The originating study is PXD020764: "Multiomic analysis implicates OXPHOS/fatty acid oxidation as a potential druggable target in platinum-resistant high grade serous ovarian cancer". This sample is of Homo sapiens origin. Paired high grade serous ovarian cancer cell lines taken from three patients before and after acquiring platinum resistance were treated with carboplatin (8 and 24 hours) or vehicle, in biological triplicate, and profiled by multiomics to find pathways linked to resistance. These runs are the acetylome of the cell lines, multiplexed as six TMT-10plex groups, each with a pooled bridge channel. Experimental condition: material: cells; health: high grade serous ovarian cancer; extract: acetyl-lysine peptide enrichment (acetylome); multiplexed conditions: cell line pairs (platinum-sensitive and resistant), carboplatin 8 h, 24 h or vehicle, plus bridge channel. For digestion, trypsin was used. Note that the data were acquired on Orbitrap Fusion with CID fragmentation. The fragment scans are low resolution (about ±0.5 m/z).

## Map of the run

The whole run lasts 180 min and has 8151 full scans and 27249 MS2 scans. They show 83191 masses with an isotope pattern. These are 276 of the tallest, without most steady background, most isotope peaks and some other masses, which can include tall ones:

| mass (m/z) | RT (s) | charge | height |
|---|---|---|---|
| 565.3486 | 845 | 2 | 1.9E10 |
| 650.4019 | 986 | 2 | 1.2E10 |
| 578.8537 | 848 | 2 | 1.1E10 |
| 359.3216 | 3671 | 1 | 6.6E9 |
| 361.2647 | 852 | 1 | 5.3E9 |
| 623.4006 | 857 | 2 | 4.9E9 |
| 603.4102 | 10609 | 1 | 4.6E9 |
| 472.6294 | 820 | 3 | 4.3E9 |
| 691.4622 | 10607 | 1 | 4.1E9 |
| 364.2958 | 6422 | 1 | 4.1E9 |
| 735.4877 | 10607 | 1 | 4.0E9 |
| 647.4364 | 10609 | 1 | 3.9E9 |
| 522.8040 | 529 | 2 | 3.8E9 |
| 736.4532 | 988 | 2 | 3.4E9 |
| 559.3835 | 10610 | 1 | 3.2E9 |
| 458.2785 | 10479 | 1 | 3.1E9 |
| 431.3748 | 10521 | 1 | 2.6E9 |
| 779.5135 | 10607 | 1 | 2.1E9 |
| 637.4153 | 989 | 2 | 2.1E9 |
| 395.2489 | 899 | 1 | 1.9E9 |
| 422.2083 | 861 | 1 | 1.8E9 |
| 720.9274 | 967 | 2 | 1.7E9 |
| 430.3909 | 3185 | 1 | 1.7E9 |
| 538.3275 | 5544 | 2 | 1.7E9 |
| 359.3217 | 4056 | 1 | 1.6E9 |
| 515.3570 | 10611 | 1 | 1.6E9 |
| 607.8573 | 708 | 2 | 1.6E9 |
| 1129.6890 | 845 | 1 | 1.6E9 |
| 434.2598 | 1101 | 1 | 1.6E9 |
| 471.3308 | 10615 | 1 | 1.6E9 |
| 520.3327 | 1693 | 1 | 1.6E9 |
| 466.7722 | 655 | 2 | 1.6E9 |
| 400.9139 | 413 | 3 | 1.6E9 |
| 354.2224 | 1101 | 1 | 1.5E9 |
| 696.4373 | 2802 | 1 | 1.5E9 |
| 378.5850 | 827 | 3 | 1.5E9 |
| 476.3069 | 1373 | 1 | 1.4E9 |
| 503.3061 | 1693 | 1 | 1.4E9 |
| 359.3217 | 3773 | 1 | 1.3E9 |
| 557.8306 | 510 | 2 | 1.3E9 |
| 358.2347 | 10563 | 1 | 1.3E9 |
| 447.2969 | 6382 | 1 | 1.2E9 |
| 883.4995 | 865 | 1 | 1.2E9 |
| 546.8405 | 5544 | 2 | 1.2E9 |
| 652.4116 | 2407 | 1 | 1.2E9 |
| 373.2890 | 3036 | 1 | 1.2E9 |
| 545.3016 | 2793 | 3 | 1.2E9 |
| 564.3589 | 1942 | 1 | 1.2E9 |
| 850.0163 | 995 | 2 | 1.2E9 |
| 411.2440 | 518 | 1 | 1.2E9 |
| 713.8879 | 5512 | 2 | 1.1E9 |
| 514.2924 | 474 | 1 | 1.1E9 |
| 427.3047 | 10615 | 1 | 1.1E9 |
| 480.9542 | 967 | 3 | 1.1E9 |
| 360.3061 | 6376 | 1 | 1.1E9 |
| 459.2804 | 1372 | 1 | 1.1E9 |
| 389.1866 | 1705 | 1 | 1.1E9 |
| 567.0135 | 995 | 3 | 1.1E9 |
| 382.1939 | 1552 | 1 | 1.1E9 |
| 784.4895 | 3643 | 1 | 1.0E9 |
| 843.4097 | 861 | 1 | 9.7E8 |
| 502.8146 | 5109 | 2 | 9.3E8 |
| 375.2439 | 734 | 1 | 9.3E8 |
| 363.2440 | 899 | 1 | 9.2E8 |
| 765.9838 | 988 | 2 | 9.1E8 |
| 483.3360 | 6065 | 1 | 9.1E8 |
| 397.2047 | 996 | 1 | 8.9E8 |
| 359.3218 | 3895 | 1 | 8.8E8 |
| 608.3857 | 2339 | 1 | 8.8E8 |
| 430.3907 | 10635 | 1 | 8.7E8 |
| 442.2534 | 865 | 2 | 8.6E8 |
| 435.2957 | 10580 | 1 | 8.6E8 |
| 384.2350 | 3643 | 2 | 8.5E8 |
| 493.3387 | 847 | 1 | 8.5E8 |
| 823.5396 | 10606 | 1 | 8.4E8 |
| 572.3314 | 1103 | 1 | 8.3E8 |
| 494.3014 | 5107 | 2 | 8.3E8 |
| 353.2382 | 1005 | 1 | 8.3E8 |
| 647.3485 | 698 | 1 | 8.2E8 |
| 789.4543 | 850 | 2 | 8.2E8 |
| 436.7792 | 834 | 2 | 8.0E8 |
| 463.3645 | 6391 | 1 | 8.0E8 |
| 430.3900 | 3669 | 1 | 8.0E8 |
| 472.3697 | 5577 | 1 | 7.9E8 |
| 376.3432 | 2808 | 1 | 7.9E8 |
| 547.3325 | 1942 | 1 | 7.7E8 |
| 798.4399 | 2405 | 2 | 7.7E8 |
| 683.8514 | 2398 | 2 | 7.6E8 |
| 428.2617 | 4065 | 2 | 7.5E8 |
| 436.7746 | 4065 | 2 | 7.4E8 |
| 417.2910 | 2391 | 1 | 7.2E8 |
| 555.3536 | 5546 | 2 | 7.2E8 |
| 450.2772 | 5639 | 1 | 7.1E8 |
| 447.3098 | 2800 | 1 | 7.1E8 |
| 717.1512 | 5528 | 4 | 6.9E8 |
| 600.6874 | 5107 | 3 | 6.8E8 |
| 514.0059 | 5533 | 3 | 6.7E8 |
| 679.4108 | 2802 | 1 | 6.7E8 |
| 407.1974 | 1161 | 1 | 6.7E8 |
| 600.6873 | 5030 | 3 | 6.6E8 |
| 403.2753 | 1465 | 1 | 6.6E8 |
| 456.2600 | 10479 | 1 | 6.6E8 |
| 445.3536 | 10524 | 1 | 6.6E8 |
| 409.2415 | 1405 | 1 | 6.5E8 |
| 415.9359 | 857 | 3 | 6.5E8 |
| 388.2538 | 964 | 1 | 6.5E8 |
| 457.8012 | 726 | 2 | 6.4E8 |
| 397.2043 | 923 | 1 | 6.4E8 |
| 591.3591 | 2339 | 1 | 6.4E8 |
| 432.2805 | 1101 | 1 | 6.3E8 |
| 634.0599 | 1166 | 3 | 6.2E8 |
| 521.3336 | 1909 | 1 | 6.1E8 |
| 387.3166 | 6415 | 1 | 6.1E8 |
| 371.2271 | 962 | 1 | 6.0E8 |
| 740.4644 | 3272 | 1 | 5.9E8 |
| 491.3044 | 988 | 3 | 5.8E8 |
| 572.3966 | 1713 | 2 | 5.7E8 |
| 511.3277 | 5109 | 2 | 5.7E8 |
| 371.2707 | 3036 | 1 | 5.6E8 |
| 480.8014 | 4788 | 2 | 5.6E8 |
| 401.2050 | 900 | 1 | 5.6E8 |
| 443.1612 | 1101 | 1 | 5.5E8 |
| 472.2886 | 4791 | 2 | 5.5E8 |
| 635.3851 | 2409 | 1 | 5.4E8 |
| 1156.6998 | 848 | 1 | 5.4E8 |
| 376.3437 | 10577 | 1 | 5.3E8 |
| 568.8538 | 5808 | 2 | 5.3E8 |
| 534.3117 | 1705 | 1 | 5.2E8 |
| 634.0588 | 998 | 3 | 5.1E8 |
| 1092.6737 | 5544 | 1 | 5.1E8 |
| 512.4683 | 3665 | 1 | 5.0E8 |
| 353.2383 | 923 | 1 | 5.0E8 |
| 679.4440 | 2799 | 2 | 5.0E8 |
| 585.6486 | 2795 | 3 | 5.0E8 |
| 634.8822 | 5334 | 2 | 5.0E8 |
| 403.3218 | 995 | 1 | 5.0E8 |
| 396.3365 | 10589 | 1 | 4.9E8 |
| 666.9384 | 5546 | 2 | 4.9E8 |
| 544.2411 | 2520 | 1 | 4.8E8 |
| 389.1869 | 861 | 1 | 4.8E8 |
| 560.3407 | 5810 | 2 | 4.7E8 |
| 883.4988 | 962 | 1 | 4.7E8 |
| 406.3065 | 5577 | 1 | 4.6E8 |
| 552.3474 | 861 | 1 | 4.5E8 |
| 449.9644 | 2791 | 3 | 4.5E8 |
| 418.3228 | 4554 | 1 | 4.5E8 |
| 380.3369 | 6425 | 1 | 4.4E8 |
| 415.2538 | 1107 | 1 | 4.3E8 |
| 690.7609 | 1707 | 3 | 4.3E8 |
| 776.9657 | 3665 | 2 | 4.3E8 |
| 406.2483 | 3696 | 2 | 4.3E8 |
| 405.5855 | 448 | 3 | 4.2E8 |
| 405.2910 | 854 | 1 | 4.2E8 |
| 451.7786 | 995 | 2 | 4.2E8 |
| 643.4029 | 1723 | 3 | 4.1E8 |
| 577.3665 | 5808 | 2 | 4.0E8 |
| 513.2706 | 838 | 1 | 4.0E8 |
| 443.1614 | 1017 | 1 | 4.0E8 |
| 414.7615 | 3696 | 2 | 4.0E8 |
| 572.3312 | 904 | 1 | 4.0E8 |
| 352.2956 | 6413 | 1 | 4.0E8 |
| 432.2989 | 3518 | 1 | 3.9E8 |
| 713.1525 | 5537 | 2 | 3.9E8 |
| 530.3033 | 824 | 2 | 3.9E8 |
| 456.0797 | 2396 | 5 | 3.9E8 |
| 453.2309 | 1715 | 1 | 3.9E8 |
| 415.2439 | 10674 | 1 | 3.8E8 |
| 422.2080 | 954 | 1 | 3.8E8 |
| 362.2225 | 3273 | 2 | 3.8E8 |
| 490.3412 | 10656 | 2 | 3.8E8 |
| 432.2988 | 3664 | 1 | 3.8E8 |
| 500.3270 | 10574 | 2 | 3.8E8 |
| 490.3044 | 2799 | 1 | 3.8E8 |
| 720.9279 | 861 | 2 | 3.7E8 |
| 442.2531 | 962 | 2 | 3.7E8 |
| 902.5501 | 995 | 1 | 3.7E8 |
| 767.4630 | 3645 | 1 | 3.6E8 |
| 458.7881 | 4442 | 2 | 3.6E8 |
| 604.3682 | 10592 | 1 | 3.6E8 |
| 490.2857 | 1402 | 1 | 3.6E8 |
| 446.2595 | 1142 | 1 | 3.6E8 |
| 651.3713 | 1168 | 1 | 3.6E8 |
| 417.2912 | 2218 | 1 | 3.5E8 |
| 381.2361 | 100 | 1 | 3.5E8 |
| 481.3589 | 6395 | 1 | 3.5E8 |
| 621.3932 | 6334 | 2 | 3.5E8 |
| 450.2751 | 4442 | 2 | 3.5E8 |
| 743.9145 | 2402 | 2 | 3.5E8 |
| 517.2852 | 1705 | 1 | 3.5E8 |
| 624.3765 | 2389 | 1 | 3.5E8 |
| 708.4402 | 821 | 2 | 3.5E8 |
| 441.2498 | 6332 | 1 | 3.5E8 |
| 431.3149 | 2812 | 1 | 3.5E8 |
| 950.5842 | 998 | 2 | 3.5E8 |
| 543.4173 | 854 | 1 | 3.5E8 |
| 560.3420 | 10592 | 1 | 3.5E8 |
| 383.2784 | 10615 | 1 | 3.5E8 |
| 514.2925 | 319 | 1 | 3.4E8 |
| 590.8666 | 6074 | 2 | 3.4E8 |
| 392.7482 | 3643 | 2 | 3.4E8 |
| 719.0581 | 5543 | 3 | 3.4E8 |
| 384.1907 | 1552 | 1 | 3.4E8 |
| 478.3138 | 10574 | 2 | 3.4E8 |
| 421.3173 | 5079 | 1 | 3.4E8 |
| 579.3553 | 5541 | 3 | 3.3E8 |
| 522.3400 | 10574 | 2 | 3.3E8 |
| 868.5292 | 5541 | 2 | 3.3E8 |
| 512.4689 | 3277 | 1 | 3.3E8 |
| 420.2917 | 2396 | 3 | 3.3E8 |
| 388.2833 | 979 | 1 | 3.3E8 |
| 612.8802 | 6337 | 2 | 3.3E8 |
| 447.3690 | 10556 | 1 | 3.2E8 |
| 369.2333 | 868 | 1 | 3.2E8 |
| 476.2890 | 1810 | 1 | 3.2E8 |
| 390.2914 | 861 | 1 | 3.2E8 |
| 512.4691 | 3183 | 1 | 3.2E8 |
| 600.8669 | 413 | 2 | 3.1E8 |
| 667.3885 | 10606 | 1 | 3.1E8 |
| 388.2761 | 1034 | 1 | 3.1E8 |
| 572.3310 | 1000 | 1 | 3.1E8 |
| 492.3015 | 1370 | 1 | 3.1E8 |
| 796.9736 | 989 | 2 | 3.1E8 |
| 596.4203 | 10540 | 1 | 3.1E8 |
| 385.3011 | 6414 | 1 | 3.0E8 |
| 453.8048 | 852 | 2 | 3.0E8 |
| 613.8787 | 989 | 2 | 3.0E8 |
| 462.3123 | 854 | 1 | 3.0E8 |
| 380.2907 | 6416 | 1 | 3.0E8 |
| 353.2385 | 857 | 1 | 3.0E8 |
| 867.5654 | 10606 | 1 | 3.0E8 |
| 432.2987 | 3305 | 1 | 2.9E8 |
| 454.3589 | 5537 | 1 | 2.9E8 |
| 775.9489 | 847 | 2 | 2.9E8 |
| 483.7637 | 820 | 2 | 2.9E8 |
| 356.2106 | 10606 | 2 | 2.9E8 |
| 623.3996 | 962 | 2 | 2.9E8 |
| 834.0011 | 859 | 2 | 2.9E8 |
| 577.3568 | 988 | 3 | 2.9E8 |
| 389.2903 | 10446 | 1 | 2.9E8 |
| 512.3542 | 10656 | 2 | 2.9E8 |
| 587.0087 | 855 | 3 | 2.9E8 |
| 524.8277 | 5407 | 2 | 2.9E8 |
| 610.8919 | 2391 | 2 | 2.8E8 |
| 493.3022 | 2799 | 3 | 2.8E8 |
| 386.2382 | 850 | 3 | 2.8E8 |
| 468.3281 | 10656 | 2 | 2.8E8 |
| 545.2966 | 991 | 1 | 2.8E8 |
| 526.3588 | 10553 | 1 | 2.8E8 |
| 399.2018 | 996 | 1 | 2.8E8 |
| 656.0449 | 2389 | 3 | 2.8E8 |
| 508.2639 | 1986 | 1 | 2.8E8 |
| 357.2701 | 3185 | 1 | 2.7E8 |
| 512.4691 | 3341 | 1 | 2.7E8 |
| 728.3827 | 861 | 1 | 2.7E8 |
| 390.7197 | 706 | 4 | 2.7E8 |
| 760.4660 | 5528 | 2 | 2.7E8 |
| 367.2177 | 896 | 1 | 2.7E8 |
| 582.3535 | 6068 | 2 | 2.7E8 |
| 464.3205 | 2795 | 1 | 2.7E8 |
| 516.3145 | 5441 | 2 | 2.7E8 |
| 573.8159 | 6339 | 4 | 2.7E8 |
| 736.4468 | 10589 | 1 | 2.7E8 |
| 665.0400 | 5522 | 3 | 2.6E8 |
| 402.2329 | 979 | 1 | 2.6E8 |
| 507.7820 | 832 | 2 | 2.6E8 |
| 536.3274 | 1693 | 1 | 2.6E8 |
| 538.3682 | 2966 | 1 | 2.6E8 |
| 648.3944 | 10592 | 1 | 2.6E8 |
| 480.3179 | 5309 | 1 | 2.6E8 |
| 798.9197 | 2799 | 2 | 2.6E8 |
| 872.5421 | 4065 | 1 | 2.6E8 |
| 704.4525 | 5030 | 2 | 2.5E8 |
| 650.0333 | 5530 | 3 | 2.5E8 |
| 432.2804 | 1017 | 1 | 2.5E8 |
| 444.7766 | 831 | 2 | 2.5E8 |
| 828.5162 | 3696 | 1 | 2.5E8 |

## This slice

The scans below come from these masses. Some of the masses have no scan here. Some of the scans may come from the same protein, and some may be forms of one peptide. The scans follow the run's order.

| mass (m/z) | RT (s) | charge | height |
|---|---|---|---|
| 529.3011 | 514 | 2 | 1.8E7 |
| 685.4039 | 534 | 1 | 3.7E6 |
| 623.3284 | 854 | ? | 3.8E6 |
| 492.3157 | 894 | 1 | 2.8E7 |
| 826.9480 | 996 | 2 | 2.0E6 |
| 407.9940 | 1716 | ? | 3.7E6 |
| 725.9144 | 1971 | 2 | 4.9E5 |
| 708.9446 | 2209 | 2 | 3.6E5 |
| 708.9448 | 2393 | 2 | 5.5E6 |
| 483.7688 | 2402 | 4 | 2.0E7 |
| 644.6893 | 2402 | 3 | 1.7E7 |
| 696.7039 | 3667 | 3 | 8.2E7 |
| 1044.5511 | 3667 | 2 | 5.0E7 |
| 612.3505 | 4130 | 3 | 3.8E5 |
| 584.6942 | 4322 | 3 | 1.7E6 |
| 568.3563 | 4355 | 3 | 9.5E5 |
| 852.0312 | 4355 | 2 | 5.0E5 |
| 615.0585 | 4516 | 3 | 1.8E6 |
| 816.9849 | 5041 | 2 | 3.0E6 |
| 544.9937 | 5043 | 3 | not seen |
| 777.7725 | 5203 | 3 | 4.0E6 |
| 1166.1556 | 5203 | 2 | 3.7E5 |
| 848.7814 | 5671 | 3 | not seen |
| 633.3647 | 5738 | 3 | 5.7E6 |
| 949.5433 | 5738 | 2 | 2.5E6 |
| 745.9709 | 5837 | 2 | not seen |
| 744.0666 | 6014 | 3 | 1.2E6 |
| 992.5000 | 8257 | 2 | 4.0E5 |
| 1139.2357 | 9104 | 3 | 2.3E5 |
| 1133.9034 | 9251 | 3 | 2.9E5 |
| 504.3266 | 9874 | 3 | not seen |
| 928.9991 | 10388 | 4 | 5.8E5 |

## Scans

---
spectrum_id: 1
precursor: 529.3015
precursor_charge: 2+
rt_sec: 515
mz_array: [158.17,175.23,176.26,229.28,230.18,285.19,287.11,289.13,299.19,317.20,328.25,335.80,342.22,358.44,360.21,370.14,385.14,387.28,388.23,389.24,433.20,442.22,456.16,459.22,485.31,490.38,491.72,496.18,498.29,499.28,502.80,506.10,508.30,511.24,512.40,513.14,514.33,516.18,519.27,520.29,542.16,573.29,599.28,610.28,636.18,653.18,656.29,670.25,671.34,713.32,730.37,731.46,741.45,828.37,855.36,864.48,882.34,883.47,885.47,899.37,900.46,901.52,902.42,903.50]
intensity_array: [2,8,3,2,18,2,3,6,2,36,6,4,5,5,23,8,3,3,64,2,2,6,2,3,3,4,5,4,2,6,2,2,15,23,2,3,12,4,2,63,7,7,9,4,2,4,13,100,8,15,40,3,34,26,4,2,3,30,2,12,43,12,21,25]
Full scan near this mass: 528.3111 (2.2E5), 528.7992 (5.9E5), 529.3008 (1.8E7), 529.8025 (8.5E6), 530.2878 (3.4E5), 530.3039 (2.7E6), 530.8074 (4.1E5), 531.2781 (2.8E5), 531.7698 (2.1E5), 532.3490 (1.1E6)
Marked peaks:
- y1-NH3, 158.17
- y1, 175.23
- y4²⁺, 230.18
- y6²⁺, 287.11
- a1, 289.13
- b1, 317.20
- y2-NH3, 328.25
- y7²⁺, 335.80
- a2, 360.21
- b2-H2O, 370.14
- y3-NH3, 385.14
- b2, 388.23
- b2 isotope, 389.24
- y4, 459.22
- b3, 485.31
- y5-H2O, 498.29
- y5-NH3, 499.28
- a4, 514.33
- y5, 516.18
- precursor-H2O²⁺, 520.29
- b4, 542.16
- y6, 573.29
- b5, 599.28
- b6, 656.29
- y7, 670.25
- y7 isotope, 671.34
- b7, 713.32
- y8, 741.45
- b8, 883.47
Assignment: (tmt)-SAPGGGGK(ac)R
ID confidence: almost certain, 99%
Other possibilities: none close

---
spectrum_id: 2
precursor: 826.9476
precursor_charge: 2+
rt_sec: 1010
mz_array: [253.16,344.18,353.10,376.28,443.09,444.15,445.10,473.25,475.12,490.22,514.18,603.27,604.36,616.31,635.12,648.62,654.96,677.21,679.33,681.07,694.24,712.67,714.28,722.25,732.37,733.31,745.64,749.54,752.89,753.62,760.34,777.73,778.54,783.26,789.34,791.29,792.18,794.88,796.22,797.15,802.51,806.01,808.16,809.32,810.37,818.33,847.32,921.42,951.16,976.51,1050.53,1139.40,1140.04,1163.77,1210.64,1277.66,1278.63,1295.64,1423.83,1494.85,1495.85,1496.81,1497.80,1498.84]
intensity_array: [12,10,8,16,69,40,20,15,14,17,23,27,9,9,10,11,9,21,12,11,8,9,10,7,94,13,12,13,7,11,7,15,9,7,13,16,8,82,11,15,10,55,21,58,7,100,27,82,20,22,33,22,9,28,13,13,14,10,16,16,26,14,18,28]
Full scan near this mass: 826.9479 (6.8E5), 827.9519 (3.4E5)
Marked peaks:
- b1, 344.18
- y1, 376.28
- y2-NH3, 473.25
- y2, 490.22
- b2, 514.18
- y3, 603.27
- y3 isotope, 604.36
- b3, 677.21
- y4-H2O, 714.28
- y4, 732.37
- y4 isotope, 733.31
- b4-NH3, 789.34
- precursor-H2O²⁺, 818.33
- y5, 847.32
- b5, 921.42
- y6, 976.51
- b6, 1050.53
- y7, 1139.40
- b8, 1277.66
Assignment: (tmt)-NK(ac)YEDEINK(tmt)
ID confidence: almost certain, 99%
Other possibilities: none close

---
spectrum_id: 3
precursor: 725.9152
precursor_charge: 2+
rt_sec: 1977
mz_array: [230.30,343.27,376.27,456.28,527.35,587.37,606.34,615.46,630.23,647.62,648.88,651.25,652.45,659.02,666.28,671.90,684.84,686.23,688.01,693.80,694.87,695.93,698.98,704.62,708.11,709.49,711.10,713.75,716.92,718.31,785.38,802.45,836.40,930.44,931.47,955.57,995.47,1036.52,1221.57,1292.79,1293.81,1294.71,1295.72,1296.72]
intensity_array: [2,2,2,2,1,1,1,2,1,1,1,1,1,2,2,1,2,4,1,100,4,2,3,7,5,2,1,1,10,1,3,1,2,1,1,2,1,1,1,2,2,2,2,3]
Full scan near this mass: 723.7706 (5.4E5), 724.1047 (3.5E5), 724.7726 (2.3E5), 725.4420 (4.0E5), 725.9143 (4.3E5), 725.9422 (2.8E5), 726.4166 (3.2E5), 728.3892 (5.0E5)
Marked peaks:
- b5, 686.23
- precursor-H2O²⁺, 716.92
- b6, 785.38
- b7, 955.57
Assignment: (tmt)-GQSLAVK(ac)SFSR
ID confidence: highly likely, 90%
Other possibilities: none close

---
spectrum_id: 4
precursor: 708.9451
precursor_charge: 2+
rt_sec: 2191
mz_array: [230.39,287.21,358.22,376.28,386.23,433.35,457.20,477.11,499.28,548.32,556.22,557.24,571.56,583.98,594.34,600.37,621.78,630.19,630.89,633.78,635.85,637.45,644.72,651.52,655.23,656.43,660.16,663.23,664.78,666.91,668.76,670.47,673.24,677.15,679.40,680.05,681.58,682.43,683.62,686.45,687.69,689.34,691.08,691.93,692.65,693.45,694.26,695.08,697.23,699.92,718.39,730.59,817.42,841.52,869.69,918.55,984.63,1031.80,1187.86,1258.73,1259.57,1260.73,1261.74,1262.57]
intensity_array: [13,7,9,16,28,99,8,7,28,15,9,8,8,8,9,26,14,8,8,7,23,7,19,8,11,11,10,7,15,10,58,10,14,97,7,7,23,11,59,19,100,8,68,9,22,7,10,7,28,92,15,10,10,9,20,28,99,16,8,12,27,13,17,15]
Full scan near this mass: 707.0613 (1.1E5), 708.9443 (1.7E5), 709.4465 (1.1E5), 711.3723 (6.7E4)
Marked peaks:
- b1, 287.21
- a2 or y1-H2O, 358.22
- y1, 376.28
- b2, 386.23
- y2, 433.35
- b3, 499.28
- y3, 548.32
- b4, 600.37
- precursor-H2O²⁺, 699.92
- y4, 718.39
- y5, 817.42
- b6, 869.69
- y6, 918.55
- b7, 984.63
Assignment: (tmt)-GVITVK(ac)DGK(tmt)
ID confidence: almost certain, 99%
Other possibilities: none close

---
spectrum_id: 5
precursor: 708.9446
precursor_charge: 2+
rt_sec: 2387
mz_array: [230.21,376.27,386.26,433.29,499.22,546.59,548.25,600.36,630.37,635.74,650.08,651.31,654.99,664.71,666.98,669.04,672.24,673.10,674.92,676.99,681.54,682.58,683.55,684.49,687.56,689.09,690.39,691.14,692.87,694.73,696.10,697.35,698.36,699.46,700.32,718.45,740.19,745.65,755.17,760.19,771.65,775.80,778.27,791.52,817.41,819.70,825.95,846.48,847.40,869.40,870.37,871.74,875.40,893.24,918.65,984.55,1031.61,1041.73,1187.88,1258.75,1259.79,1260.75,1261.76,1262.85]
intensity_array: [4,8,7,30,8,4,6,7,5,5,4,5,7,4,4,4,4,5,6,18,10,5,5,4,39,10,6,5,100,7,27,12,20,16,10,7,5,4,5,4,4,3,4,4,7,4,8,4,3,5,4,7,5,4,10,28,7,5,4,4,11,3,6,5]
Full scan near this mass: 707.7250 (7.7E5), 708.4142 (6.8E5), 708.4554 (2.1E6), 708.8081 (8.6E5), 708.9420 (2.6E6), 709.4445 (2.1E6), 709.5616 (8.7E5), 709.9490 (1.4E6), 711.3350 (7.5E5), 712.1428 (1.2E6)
Same precursor as scan 4, but 3 min later. Shared peaks include scan 4's b4, b7, y1, y2, y3, y4, y5 and y6.
Marked peaks:
- y1, 376.27
- b2, 386.26
- y2, 433.29
- b3, 499.22
- y3, 548.25
- b4, 600.36
- b5-H2O, 681.54
- b5-H2O isotope, 682.58
- y4, 718.45
- y5, 817.41
- y6, 918.65
- b7, 984.55
- y7, 1031.61
- b8, 1041.73
Assignment: (tmt)-GVITVK(ac)DGK(tmt)
ID confidence: almost certain, 99%
Other possibilities: none close

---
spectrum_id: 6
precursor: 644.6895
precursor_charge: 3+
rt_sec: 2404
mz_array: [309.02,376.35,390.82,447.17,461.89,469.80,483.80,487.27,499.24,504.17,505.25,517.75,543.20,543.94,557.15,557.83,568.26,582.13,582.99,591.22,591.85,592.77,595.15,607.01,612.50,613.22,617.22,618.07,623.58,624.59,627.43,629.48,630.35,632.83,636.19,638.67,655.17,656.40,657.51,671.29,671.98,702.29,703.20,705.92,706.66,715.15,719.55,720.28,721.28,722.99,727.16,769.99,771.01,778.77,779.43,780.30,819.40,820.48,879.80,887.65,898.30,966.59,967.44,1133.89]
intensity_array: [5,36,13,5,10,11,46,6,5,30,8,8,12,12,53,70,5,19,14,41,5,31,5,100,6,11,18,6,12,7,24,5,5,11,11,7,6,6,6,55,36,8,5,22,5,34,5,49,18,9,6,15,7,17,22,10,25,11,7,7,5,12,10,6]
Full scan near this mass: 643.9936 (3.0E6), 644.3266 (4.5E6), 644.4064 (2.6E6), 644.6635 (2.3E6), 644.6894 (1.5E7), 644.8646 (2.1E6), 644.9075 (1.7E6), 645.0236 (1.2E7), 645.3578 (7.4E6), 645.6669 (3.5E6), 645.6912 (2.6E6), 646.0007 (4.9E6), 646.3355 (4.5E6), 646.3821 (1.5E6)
Marked peaks:
- b3²⁺, 309.02
- y1, 376.35
- b4²⁺, 390.82
- y6²⁺ or b5²⁺, 483.80
- y2-NH3, 487.27
- y2, 504.17
- y2 isotope, 505.25
- b6²⁺, 557.15
- y3, 591.22
- b7²⁺, 607.01
- b3, 617.22
- b3 isotope, 618.07
- b8²⁺, 671.29
- y4-H2O, 702.29
- b9-H2O²⁺, 705.92
- b9²⁺, 715.15
- y4, 720.28
- y4 isotope, 721.28
- b10-H2O²⁺, 769.99
- b10²⁺, 778.77
- y5, 819.40
- y5 isotope, 820.48
Assignment: (tmt)-HLHYWFVESQK(tmt)
ID confidence: almost certain, 99%
Other possibilities: none close

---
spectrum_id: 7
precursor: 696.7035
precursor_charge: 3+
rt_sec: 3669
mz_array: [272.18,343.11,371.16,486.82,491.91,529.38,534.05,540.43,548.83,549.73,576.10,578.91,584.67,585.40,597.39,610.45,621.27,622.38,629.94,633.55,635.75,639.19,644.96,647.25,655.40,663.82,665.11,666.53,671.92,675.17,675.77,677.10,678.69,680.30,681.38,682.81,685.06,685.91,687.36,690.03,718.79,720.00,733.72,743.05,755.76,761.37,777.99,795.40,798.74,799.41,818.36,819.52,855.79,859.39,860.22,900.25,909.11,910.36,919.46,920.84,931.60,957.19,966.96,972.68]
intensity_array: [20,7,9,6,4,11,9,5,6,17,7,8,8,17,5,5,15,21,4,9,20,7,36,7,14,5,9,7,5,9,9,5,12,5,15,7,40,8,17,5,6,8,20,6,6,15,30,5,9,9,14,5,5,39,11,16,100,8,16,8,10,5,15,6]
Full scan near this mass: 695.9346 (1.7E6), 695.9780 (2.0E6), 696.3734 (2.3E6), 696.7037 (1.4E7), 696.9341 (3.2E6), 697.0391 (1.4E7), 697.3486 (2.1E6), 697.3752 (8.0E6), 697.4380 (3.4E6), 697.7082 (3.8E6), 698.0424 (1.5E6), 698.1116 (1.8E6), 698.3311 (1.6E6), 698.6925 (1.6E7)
Marked peaks:
- y2, 272.18
- b1, 343.11
- y3, 371.16
- b3, 529.38
- b8²⁺, 585.40
- b9²⁺, 635.75
- b10-H2O²⁺, 655.40
- y5-NH3, 687.36
- y6, 761.37
- b12²⁺, 777.99
- y7, 818.36
- y7 isotope, 819.52
- b13²⁺, 859.39
- b14²⁺, 909.11
- y8, 919.46
Assignment: (tmt)-ISVYYNEATGGK(ac)YVPR
ID confidence: almost certain, 99%
Other possibilities: none close

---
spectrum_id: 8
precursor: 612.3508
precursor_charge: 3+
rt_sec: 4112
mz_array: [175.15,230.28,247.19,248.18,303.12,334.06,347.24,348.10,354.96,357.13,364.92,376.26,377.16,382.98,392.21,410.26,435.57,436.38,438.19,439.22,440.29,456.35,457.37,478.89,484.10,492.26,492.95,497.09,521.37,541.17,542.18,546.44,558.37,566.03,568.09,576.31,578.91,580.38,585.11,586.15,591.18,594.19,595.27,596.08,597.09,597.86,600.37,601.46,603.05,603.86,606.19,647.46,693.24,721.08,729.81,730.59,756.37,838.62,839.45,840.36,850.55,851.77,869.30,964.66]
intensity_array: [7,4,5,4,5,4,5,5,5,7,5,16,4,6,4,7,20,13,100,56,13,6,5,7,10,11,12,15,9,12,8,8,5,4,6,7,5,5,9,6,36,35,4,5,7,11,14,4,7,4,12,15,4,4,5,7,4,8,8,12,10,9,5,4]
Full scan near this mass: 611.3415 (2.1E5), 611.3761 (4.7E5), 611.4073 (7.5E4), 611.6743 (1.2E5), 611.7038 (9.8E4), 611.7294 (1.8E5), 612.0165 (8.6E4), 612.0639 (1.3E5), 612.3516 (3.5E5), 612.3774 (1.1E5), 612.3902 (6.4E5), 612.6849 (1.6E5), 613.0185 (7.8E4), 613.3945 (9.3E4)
Marked peaks:
- y1, 376.26
- y1 isotope, 377.16
- b6²⁺, 435.57
- b7²⁺, 478.89
- y6²⁺, 484.10
- y2, 546.44
- y8²⁺, 597.09
- b5, 756.37
Assignment: (tmt)-EIGNIISDAM(ox)K(ac)K(tmt)
ID confidence: highly likely, 90%
Other possibilities: none close

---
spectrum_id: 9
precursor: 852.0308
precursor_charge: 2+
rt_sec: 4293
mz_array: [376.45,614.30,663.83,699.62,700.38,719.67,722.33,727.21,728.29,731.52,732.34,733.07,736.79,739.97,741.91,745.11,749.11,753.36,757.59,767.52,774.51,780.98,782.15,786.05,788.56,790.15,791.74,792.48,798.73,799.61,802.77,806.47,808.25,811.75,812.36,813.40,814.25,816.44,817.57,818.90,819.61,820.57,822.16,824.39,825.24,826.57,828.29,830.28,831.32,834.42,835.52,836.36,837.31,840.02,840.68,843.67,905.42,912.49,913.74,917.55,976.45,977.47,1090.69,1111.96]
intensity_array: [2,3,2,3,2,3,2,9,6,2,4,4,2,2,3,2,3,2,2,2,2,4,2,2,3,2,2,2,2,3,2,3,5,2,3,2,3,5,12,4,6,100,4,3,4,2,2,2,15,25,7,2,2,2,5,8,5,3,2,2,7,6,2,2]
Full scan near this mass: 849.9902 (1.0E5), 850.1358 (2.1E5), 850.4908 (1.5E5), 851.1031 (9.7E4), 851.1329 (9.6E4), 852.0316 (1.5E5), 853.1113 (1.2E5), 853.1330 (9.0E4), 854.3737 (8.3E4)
Marked peaks:
- b3, 614.30
- b4, 727.21
- b5-H2O, 806.47
- y5, 808.25
- b5, 824.39
- precursor-NH3²⁺, 843.67
- y7, 976.45
Assignment: (tmt)-TLK(ac)IPAM(ox)TIAK(tmt)
ID confidence: highly likely, 90%
Other possibilities: none close

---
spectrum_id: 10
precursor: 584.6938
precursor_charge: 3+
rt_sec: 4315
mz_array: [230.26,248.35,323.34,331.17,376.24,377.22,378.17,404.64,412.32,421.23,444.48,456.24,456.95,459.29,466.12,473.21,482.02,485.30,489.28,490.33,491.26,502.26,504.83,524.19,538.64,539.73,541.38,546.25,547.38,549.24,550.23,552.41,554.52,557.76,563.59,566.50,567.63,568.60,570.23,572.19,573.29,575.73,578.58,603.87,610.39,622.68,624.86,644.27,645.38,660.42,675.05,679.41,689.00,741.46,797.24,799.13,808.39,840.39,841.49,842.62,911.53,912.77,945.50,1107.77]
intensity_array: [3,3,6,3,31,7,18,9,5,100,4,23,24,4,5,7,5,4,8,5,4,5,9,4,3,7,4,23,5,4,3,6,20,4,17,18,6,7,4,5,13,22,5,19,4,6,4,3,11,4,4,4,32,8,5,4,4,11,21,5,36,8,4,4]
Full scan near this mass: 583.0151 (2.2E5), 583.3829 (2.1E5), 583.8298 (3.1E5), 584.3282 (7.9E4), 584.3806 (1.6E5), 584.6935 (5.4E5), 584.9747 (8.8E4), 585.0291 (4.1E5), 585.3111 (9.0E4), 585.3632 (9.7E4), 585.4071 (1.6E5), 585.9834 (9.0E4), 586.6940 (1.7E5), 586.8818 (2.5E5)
Marked peaks:
- y1, 376.24
- y1 isotope, 377.22
- b6²⁺ or y5²⁺, 421.23
- b7²⁺, 456.24
- y6²⁺, 456.95
- a3, 485.30
- b8²⁺, 504.83
- y2, 546.25
- y2 isotope, 547.38
- b9²⁺, 554.52
- b10²⁺, 603.87
- y3, 645.38
- b11²⁺, 689.00
- b5, 741.46
- b6, 840.39
- y5, 841.49
- y5 isotope, 842.62
- b7, 911.53
Assignment: (tmt)-APDDLVAPVVK(ac)K(tmt)
ID confidence: almost certain, 99%
Other possibilities: none close

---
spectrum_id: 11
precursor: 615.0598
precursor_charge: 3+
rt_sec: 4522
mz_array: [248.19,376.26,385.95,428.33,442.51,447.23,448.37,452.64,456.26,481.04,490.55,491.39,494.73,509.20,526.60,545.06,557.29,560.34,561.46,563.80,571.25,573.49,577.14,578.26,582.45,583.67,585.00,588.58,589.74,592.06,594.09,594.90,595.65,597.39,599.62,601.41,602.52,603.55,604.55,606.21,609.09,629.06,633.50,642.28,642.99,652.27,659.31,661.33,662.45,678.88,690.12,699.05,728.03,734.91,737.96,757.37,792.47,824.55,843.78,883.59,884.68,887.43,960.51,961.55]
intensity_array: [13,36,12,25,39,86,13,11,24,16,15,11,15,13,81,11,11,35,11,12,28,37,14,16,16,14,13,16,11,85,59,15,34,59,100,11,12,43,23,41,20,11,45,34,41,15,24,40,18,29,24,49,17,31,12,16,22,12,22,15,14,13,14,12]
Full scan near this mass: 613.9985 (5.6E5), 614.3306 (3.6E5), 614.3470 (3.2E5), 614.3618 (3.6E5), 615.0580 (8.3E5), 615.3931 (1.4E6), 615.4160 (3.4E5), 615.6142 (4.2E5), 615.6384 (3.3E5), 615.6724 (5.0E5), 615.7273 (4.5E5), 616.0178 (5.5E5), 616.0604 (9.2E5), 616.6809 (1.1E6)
Marked peaks:
- y1, 376.26
- b5²⁺, 442.51
- y2, 447.23
- y2 isotope, 448.37
- b7²⁺, 526.60
- y3, 560.34
- y3 isotope, 561.46
- b8²⁺, 592.06
- precursor-H2O³⁺, 609.09
- b9-H2O²⁺, 633.50
- b9²⁺, 642.28
- y4, 661.33
- y4 isotope, 662.45
- y10²⁺, 678.88
- b10²⁺, 699.05
- b11²⁺, 734.91
- y5, 792.47
- b5, 883.59
- y7, 960.51
Assignment: (tmt)-RTLK(ac)IPAMTIAK(tmt)
ID confidence: almost certain, 99%
Other possibilities: none close

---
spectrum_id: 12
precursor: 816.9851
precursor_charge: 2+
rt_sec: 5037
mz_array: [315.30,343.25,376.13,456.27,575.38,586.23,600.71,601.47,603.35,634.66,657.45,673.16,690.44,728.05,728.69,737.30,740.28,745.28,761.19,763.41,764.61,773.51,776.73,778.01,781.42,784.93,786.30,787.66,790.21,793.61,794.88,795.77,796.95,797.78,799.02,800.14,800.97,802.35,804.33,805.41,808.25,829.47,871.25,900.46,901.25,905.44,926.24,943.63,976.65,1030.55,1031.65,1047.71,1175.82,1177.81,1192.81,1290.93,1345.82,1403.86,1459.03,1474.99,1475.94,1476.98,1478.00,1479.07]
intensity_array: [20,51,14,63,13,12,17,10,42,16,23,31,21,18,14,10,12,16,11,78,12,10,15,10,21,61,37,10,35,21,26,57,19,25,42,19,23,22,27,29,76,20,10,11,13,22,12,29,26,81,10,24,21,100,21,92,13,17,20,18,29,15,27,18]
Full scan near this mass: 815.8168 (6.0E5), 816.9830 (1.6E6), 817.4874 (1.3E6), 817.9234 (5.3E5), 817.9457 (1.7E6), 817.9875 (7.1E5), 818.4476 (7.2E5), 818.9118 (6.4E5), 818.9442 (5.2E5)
Marked peaks:
- a1, 315.30
- b1, 343.25
- b2, 456.27
- a3, 575.38
- y4, 586.23
- b3, 603.35
- y5, 657.45
- b4, 690.44
- y6, 728.69
- b5-NH3, 787.66
- b5, 804.33
- precursor-H2O²⁺, 808.25
- y7, 829.47
- b6, 905.44
- y8, 943.63
- b7, 976.65
- y9, 1030.55
- y9 isotope, 1031.65
- b8, 1047.71
- b9, 1175.82
- y10, 1177.81
- y11, 1290.93
- b10, 1345.82
- b11, 1459.03
Assignment: (tmt)-LLFSNTAAQK(ac)LR
ID confidence: almost certain, 99%
Other possibilities: none close

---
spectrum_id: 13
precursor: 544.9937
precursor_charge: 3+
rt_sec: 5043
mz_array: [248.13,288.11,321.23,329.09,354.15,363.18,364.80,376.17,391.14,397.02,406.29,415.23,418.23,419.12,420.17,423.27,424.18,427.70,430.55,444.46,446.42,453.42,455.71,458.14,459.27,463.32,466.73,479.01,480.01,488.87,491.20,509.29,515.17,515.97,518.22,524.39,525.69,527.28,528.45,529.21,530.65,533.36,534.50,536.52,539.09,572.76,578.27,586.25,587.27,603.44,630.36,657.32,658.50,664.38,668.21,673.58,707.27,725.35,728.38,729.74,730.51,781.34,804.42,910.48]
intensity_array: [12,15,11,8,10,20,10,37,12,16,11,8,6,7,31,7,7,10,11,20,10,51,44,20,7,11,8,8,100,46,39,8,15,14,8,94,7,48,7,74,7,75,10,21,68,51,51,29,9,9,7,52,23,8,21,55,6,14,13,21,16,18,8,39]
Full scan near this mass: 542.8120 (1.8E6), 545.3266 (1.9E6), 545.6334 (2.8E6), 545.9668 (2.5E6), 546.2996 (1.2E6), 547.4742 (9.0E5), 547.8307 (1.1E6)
The same neutral mass as scan 12, at another charge and at about the same time. Shared peaks include that scan's b3, b5, y4, y5 and y6.
Marked peaks:
- y2, 288.11
- y5²⁺, 329.09
- y6²⁺, 364.80
- y7²⁺, 415.23
- b6²⁺, 453.42
- y3, 458.14
- y3 isotope, 459.27
- b7²⁺, 488.87
- b8²⁺, 524.39
- precursor-H2O³⁺, 539.09
- y4, 586.25
- y4 isotope, 587.27
- b3, 603.44
- y5, 657.32
- y5 isotope, 658.50
- b10-H2O²⁺, 664.38
- b10²⁺, 673.58
- y6, 728.38
- b11²⁺, 729.74
- b5, 804.42
Assignment: (tmt)-LLFSNTAAQK(ac)LR
ID confidence: almost certain, 99%
Other possibilities: none close

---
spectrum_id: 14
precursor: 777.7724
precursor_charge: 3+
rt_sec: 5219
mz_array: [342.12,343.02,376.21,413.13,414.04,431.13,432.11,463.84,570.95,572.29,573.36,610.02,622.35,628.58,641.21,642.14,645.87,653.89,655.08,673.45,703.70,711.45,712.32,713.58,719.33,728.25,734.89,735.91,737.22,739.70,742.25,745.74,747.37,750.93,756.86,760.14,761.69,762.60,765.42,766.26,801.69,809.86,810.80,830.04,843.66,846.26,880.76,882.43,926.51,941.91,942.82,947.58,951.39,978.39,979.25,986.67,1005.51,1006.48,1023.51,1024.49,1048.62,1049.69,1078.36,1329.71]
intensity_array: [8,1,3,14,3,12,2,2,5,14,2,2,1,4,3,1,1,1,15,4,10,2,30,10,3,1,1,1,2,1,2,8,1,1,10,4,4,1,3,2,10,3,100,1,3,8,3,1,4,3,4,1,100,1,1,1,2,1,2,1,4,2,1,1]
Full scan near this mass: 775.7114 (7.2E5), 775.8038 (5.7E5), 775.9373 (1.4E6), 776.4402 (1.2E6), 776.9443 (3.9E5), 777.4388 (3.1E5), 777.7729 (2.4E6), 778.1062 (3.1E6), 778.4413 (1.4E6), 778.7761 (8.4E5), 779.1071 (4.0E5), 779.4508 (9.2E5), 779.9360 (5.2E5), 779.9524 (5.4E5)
Marked peaks:
- b3-H2O, 342.12
- y1, 376.21
- b4-H2O, 413.13
- b4-H2O isotope, 414.04
- b4, 431.13
- b4 isotope, 432.11
- y8²⁺, 570.95
- y3, 572.29
- y3 isotope, 573.36
- b6, 641.21
- b6 isotope, 642.14
- y10²⁺, 655.08
- y4, 673.45
- b7, 712.32
- y13-H2O²⁺, 801.69
- y13²⁺, 810.80
- y5, 843.66
- y14²⁺, 846.26
- y16²⁺, 951.39
- b10-H2O, 1005.51
- b10-H2O isotope, 1006.48
- b10, 1023.51
- b10 isotope, 1024.49
Assignment: (ac)-SETAPLAPTIPAPAEK(ac)TPVK(tmt)
ID confidence: almost certain, 99%
Other possibilities: none close

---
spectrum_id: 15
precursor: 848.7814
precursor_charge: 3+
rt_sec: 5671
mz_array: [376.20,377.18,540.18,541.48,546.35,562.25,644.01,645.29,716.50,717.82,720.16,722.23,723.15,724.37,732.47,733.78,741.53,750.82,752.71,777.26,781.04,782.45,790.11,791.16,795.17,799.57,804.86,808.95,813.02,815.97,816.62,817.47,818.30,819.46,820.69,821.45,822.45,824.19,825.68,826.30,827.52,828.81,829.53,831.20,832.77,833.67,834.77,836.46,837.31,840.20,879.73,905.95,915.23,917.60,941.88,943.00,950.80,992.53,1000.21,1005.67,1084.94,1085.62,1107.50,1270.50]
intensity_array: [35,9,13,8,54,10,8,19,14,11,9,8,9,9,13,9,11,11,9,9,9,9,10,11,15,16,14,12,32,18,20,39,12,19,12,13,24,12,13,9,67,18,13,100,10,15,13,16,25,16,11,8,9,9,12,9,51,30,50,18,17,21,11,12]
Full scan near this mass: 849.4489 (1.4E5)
Marked peaks:
- y1, 376.20
- b2, 540.18
- y2, 546.35
- y3, 645.29
- y4, 716.50
- b4-H2O, 732.47
- y5-H2O, 827.52
- y12²⁺, 833.67
- b13²⁺, 915.23
- b14²⁺, 950.80
- b6, 992.53
- b15²⁺, 1000.21
- b16²⁺ or y16²⁺, 1084.94
- b7, 1107.50
- b8, 1270.50
Assignment: (tmt)-FYPLEIDYGQDEEAVK(ac)K(tmt)
ID confidence: almost certain, 99%
Other possibilities: none close

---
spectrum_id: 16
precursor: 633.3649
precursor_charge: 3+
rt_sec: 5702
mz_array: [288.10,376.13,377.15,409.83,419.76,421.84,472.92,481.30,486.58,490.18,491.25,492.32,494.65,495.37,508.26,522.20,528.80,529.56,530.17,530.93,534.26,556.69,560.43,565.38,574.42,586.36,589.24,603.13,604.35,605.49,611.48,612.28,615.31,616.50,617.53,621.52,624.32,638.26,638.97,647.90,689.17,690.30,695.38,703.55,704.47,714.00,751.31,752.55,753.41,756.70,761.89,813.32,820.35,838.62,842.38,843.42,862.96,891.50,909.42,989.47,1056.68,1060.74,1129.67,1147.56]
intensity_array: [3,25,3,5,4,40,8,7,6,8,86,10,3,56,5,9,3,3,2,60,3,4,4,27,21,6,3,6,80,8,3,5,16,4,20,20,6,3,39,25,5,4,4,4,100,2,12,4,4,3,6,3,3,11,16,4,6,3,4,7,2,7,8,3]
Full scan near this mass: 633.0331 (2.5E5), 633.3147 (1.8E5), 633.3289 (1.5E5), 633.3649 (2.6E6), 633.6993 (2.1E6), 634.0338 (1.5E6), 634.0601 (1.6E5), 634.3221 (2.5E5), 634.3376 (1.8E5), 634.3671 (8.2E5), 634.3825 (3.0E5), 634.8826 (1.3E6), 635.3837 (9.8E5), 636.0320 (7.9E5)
Marked peaks:
- y1, 376.13
- y1 isotope, 377.15
- b5²⁺, 421.84
- y2, 491.25
- y2 isotope, 492.32
- b6²⁺, 495.37
- b7-NH3²⁺ or b7-H2O²⁺, 522.20
- y7²⁺, 528.80
- b7²⁺, 530.93
- b8-H2O²⁺, 565.38
- b8²⁺, 574.42
- y3-H2O, 586.36
- y3, 604.35
- y3 isotope, 605.49
- b9-H2O²⁺, 638.97
- b9²⁺, 647.90
- b10²⁺, 704.47
- y4, 751.31
- b11²⁺, 761.89
- y5, 838.62
- b5, 842.38
- b5 isotope, 843.42
- y6, 909.42
- b6, 989.47
- y7, 1056.68
- b7, 1060.74
- b8, 1147.56
Assignment: (tmt)-TLNNK(ac)FASFIDK(tmt)
ID confidence: almost certain, 99%
Other possibilities: none close

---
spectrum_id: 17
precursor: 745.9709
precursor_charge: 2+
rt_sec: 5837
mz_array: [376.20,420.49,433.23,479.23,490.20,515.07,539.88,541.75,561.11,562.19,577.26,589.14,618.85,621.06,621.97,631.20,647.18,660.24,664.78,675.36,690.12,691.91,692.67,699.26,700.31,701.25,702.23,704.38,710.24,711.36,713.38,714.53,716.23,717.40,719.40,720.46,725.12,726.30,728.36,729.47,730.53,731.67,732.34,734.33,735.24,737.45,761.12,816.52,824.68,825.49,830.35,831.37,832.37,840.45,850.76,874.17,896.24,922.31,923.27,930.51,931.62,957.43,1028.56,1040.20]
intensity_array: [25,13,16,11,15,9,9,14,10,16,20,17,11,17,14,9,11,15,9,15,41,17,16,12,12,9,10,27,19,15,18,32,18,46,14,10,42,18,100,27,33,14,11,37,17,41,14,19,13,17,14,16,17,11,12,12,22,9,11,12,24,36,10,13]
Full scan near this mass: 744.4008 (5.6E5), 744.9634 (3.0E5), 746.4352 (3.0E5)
Marked peaks:
- y1, 376.20
- y2, 433.23
- b2, 490.20
- y3, 562.19
- b4, 660.24
- y4, 675.36
- b5, 717.40
- b6, 816.52
- y6, 831.37
- y7, 930.51
Assignment: (tmt)-FLAVGVLEGK(tmt)
ID confidence: almost certain, 99%
Other possibilities: none close

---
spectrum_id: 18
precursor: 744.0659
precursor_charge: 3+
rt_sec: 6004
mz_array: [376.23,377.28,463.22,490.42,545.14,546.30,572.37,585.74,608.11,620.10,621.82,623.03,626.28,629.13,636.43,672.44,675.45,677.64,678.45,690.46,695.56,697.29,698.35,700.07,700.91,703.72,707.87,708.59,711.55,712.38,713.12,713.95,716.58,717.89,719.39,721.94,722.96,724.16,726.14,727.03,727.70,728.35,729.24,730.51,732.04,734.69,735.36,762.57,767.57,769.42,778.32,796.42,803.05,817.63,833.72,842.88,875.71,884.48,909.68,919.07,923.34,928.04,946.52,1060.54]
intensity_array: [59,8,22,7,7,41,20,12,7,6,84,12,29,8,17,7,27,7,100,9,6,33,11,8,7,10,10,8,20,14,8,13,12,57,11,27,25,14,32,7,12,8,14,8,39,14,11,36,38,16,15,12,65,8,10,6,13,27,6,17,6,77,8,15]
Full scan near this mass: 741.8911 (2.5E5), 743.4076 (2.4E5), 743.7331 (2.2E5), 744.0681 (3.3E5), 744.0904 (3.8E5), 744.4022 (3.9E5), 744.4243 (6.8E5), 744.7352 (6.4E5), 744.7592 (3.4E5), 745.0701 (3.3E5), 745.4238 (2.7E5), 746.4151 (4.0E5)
Marked peaks:
- y1, 376.23
- y1 isotope, 377.28
- y2, 546.30
- b7²⁺, 572.37
- b8²⁺, 621.82
- y8²⁺, 626.28
- y3, 675.45
- b9²⁺, 678.45
- y10²⁺, 719.39
- b10-H2O²⁺, 726.14
- y4, 762.57
- b11-H2O²⁺, 769.42
- b11²⁺, 778.32
- b12²⁺, 842.88
- y5, 875.71
- b13-H2O²⁺, 919.07
- b13²⁺, 928.04
Assignment: (tmt)-C(cam)EFQDAYVLLSEK(ac)K(tmt)
ID confidence: almost certain, 99%
Other possibilities: none close

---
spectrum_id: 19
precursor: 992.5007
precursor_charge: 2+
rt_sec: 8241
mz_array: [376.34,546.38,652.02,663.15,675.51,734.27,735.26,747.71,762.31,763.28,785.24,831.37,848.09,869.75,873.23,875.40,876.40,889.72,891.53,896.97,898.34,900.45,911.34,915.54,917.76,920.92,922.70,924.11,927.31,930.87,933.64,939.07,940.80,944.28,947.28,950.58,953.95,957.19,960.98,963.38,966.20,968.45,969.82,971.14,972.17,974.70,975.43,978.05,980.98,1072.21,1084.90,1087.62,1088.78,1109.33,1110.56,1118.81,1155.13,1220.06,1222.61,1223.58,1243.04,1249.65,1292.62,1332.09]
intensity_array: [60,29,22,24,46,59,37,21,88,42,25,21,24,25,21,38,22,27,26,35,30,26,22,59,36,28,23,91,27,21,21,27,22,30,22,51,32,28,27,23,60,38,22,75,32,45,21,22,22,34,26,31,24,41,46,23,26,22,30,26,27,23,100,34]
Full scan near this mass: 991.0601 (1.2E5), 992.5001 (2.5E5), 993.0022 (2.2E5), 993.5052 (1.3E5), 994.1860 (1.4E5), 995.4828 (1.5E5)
Marked peaks: no assignments
Assignment: none found

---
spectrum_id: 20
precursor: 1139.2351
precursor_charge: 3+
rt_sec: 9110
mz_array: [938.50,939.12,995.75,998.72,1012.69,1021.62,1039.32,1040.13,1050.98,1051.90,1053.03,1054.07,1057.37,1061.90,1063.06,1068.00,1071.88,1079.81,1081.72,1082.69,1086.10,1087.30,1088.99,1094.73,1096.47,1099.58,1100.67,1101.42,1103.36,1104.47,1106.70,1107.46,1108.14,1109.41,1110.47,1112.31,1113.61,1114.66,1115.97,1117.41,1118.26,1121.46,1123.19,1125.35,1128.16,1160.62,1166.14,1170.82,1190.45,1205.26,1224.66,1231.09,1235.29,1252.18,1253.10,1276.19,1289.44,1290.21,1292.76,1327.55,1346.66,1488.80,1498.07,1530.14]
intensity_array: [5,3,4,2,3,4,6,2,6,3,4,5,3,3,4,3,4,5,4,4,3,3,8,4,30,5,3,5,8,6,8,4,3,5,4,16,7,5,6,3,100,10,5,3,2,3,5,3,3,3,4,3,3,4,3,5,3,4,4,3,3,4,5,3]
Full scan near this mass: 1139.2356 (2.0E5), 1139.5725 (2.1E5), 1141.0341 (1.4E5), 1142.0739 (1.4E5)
Marked peaks:
- b6, 1021.62
- b16²⁺, 1096.47
- y11, 1224.66
Assignment: (tmt)-QLYEEEIRELQSQISDTSVVLSM(ox)DNSR via the M+1 peak
ID confidence: more likely than not, 80%
Other possibilities: none close

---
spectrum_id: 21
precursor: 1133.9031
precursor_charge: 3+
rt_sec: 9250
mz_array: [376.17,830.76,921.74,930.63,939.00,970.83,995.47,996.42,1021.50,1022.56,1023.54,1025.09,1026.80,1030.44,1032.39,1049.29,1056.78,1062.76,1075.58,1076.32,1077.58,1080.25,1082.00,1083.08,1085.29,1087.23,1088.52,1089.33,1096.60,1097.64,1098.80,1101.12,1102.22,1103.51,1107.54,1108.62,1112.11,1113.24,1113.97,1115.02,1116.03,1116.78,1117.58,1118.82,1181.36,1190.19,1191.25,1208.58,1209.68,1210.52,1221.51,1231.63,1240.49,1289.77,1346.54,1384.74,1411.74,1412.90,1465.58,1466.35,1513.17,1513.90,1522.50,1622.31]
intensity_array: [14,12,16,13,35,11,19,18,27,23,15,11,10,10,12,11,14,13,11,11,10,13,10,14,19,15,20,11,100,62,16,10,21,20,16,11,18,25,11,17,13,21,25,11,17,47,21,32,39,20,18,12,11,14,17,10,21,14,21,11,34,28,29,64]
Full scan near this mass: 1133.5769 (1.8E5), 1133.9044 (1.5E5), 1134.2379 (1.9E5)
Marked peaks:
- y3, 376.17
- b13²⁺, 939.00
- b14²⁺, 995.47
- b6, 1021.50
- b16²⁺, 1096.60
- y10, 1107.54
- y10 isotope, 1108.62
- b7-NH3, 1117.58
- y21²⁺, 1190.19
- y11, 1208.58
- b19²⁺, 1240.49
- b20²⁺, 1289.77
- b21²⁺, 1346.54
- y25²⁺, 1465.58
- b24²⁺, 1513.17
Assignment: (tmt)-QLYEEEIRELQSQ(deam)ISDTSVVLSMDNSR
ID confidence: more likely than not, 70%
Other possibilities: (tmt)-QLYEEEIRELQ(deam)SQISDTSVVLSMDNSR - less likely, 10%

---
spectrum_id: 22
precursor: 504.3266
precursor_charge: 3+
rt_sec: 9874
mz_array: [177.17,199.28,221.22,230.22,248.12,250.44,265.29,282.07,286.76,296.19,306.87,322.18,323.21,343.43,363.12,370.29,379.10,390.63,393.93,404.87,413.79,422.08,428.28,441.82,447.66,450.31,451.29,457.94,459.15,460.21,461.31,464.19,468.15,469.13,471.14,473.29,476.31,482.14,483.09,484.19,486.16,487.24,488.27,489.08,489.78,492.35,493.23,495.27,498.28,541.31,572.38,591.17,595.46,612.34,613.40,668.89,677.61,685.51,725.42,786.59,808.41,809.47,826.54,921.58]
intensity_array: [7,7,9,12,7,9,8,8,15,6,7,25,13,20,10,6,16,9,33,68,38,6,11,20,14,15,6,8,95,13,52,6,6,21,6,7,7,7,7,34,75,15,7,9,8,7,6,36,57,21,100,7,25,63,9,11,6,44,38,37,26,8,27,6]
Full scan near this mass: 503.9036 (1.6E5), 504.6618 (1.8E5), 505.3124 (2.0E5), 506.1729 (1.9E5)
Marked peaks:
- y3²⁺, 230.22
- y4²⁺, 286.76
- y2, 322.18
- y5²⁺, 343.43
- b5²⁺, 363.12
- y6²⁺, 393.93
- b6-H2O²⁺, 404.87
- b6²⁺, 413.79
- b2, 428.28
- y7²⁺, 450.31
- y3, 459.15
- y3 isotope, 460.21
- b7-H2O²⁺, 461.31
- y8²⁺, 486.16
- precursor-H2O³⁺, 498.28
- b3, 541.31
- y4, 572.38
- b9²⁺, 595.46
- b4, 612.34
- b4 isotope, 613.40
- b10²⁺, 668.89
- y5, 685.51
- b5, 725.42
- y6, 786.59
- b6, 826.54
- b7-H2O, 921.58
Assignment: (tmt)-VVLALTLLHFR
ID confidence: almost certain, 99%
Other possibilities: none close

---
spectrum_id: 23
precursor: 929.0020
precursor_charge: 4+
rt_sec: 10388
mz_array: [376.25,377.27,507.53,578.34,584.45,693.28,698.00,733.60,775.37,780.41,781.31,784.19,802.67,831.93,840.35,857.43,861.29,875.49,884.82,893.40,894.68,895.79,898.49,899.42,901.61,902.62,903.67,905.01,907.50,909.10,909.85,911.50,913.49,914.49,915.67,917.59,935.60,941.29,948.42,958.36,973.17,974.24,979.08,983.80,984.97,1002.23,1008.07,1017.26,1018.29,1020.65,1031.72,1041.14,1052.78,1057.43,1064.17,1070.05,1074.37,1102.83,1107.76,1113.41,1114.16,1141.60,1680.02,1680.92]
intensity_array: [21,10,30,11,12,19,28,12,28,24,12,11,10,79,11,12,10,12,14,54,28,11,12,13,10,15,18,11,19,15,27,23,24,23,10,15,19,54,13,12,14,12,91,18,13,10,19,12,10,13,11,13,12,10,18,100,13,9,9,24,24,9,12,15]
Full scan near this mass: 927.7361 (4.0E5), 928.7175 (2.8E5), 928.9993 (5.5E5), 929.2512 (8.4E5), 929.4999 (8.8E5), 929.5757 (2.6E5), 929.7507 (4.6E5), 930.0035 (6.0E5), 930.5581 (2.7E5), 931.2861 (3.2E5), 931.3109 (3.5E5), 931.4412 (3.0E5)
Marked peaks:
- y1, 376.25
- y2, 507.53
- y3, 578.34
- y4, 693.28
- y5, 780.41
- y5 isotope, 781.31
- y6, 893.40
- y18²⁺, 1074.37
- b14, 1680.02
- b14 isotope, 1680.92
Assignment: (tmt)-PVTTPEEIAQVATISANGDK(ac)EIGNIISDAMK(tmt)
ID confidence: highly likely, 90%
Other possibilities: none close

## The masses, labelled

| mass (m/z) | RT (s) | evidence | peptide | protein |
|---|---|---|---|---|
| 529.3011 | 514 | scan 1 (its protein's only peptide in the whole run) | (tmt)-SAPGGGGK(ac)R | LASP1 (rests on one peptide) |
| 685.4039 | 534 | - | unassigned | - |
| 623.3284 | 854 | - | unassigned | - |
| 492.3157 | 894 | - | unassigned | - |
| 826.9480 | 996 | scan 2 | (tmt)-NK(ac)YEDEINK(tmt) | KRT8 (or a close relative) |
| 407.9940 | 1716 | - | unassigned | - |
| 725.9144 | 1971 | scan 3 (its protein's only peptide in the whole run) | (tmt)-GQSLAVK(ac)SFSR | BANP (rests on one peptide) |
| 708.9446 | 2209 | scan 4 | (tmt)-GVITVK(ac)DGK(tmt) | HSPD1 |
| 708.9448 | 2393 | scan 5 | (tmt)-GVITVK(ac)DGK(tmt) | HSPD1 |
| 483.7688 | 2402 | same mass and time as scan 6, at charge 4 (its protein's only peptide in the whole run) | (tmt)-HLHYWFVESQK(tmt) | CTSA (rests on one peptide) |
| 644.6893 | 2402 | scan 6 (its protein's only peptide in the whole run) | (tmt)-HLHYWFVESQK(tmt) | CTSA (rests on one peptide) |
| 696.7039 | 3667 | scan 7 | (tmt)-ISVYYNEATGGK(ac)YVPR | TUBB |
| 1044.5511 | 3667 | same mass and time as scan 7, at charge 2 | (tmt)-ISVYYNEATGGK(ac)YVPR | TUBB |
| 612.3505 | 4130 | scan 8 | (tmt)-EIGNIISDAM(ox)K(ac)K(tmt) | HSPD1 |
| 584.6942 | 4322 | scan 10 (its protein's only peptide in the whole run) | (tmt)-APDDLVAPVVK(ac)K(tmt) | PRPF4 (rests on one peptide) |
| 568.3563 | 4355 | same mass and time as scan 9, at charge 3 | (tmt)-TLK(ac)IPAM(ox)TIAK(tmt) | HSPD1 |
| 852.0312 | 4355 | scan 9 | (tmt)-TLK(ac)IPAM(ox)TIAK(tmt) | HSPD1 |
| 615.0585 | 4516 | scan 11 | (tmt)-RTLK(ac)IPAMTIAK(tmt) | HSPD1 |
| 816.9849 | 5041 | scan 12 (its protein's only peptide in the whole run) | (tmt)-LLFSNTAAQK(ac)LR | SIN3A (rests on one peptide) |
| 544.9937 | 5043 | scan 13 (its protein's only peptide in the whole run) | (tmt)-LLFSNTAAQK(ac)LR | SIN3A (rests on one peptide) |
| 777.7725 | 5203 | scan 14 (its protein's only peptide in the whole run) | (ac)-SETAPLAPTIPAPAEK(ac)TPVK(tmt) | H1-3 (rests on one peptide) |
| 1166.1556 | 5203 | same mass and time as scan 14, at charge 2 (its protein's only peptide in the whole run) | (ac)-SETAPLAPTIPAPAEK(ac)TPVK(tmt) | H1-3 (rests on one peptide) |
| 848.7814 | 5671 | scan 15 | (tmt)-FYPLEIDYGQDEEAVK(ac)K(tmt) | PARP1 |
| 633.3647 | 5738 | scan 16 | (tmt)-TLNNK(ac)FASFIDK(tmt) | KRT8 (or a close relative) |
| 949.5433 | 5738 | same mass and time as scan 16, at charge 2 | (tmt)-TLNNK(ac)FASFIDK(tmt) | KRT8 (or a close relative) |
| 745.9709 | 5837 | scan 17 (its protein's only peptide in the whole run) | (tmt)-FLAVGVLEGK(tmt) | USP25 (rests on one peptide) |
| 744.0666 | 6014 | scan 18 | (tmt)-C(cam)EFQDAYVLLSEK(ac)K(tmt) | HSPD1 |
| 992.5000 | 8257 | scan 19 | unassigned | - |
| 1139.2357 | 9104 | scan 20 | (tmt)-QLYEEEIRELQSQISDTSVVLSM(ox)DNSR via the M+1 peak (uncertain) | KRT8 (or a close relative), if the peptide is right |
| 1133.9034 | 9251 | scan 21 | (tmt)-QLYEEEIRELQSQ(deam)ISDTSVVLSMDNSR (uncertain) | KRT8 (or a close relative), if the peptide is right |
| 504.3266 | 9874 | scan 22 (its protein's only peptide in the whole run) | (tmt)-VVLALTLLHFR | CYP4F11 (rests on one peptide) |
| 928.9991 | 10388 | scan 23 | (tmt)-PVTTPEEIAQVATISANGDK(ac)EIGNIISDAMK(tmt) | HSPD1 |

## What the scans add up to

- Scans 2 and 16: 2 peptides of Keratin, type II cytoskeletal 8 (KRT8, P05787). These scans cover residues 97-108 and 177-185 of its 483 residues. Each could also come from a close relative. Scans 20 and 21 may belong here too.
- Scans 4, 5, 8, 9, 11, 18 and 23: 6 peptides of 60 kDa heat shock protein, mitochondrial (HSPD1, P10809). These scans cover residues 161-192, 197-205, 237-250 and 470-481 of its 573 residues.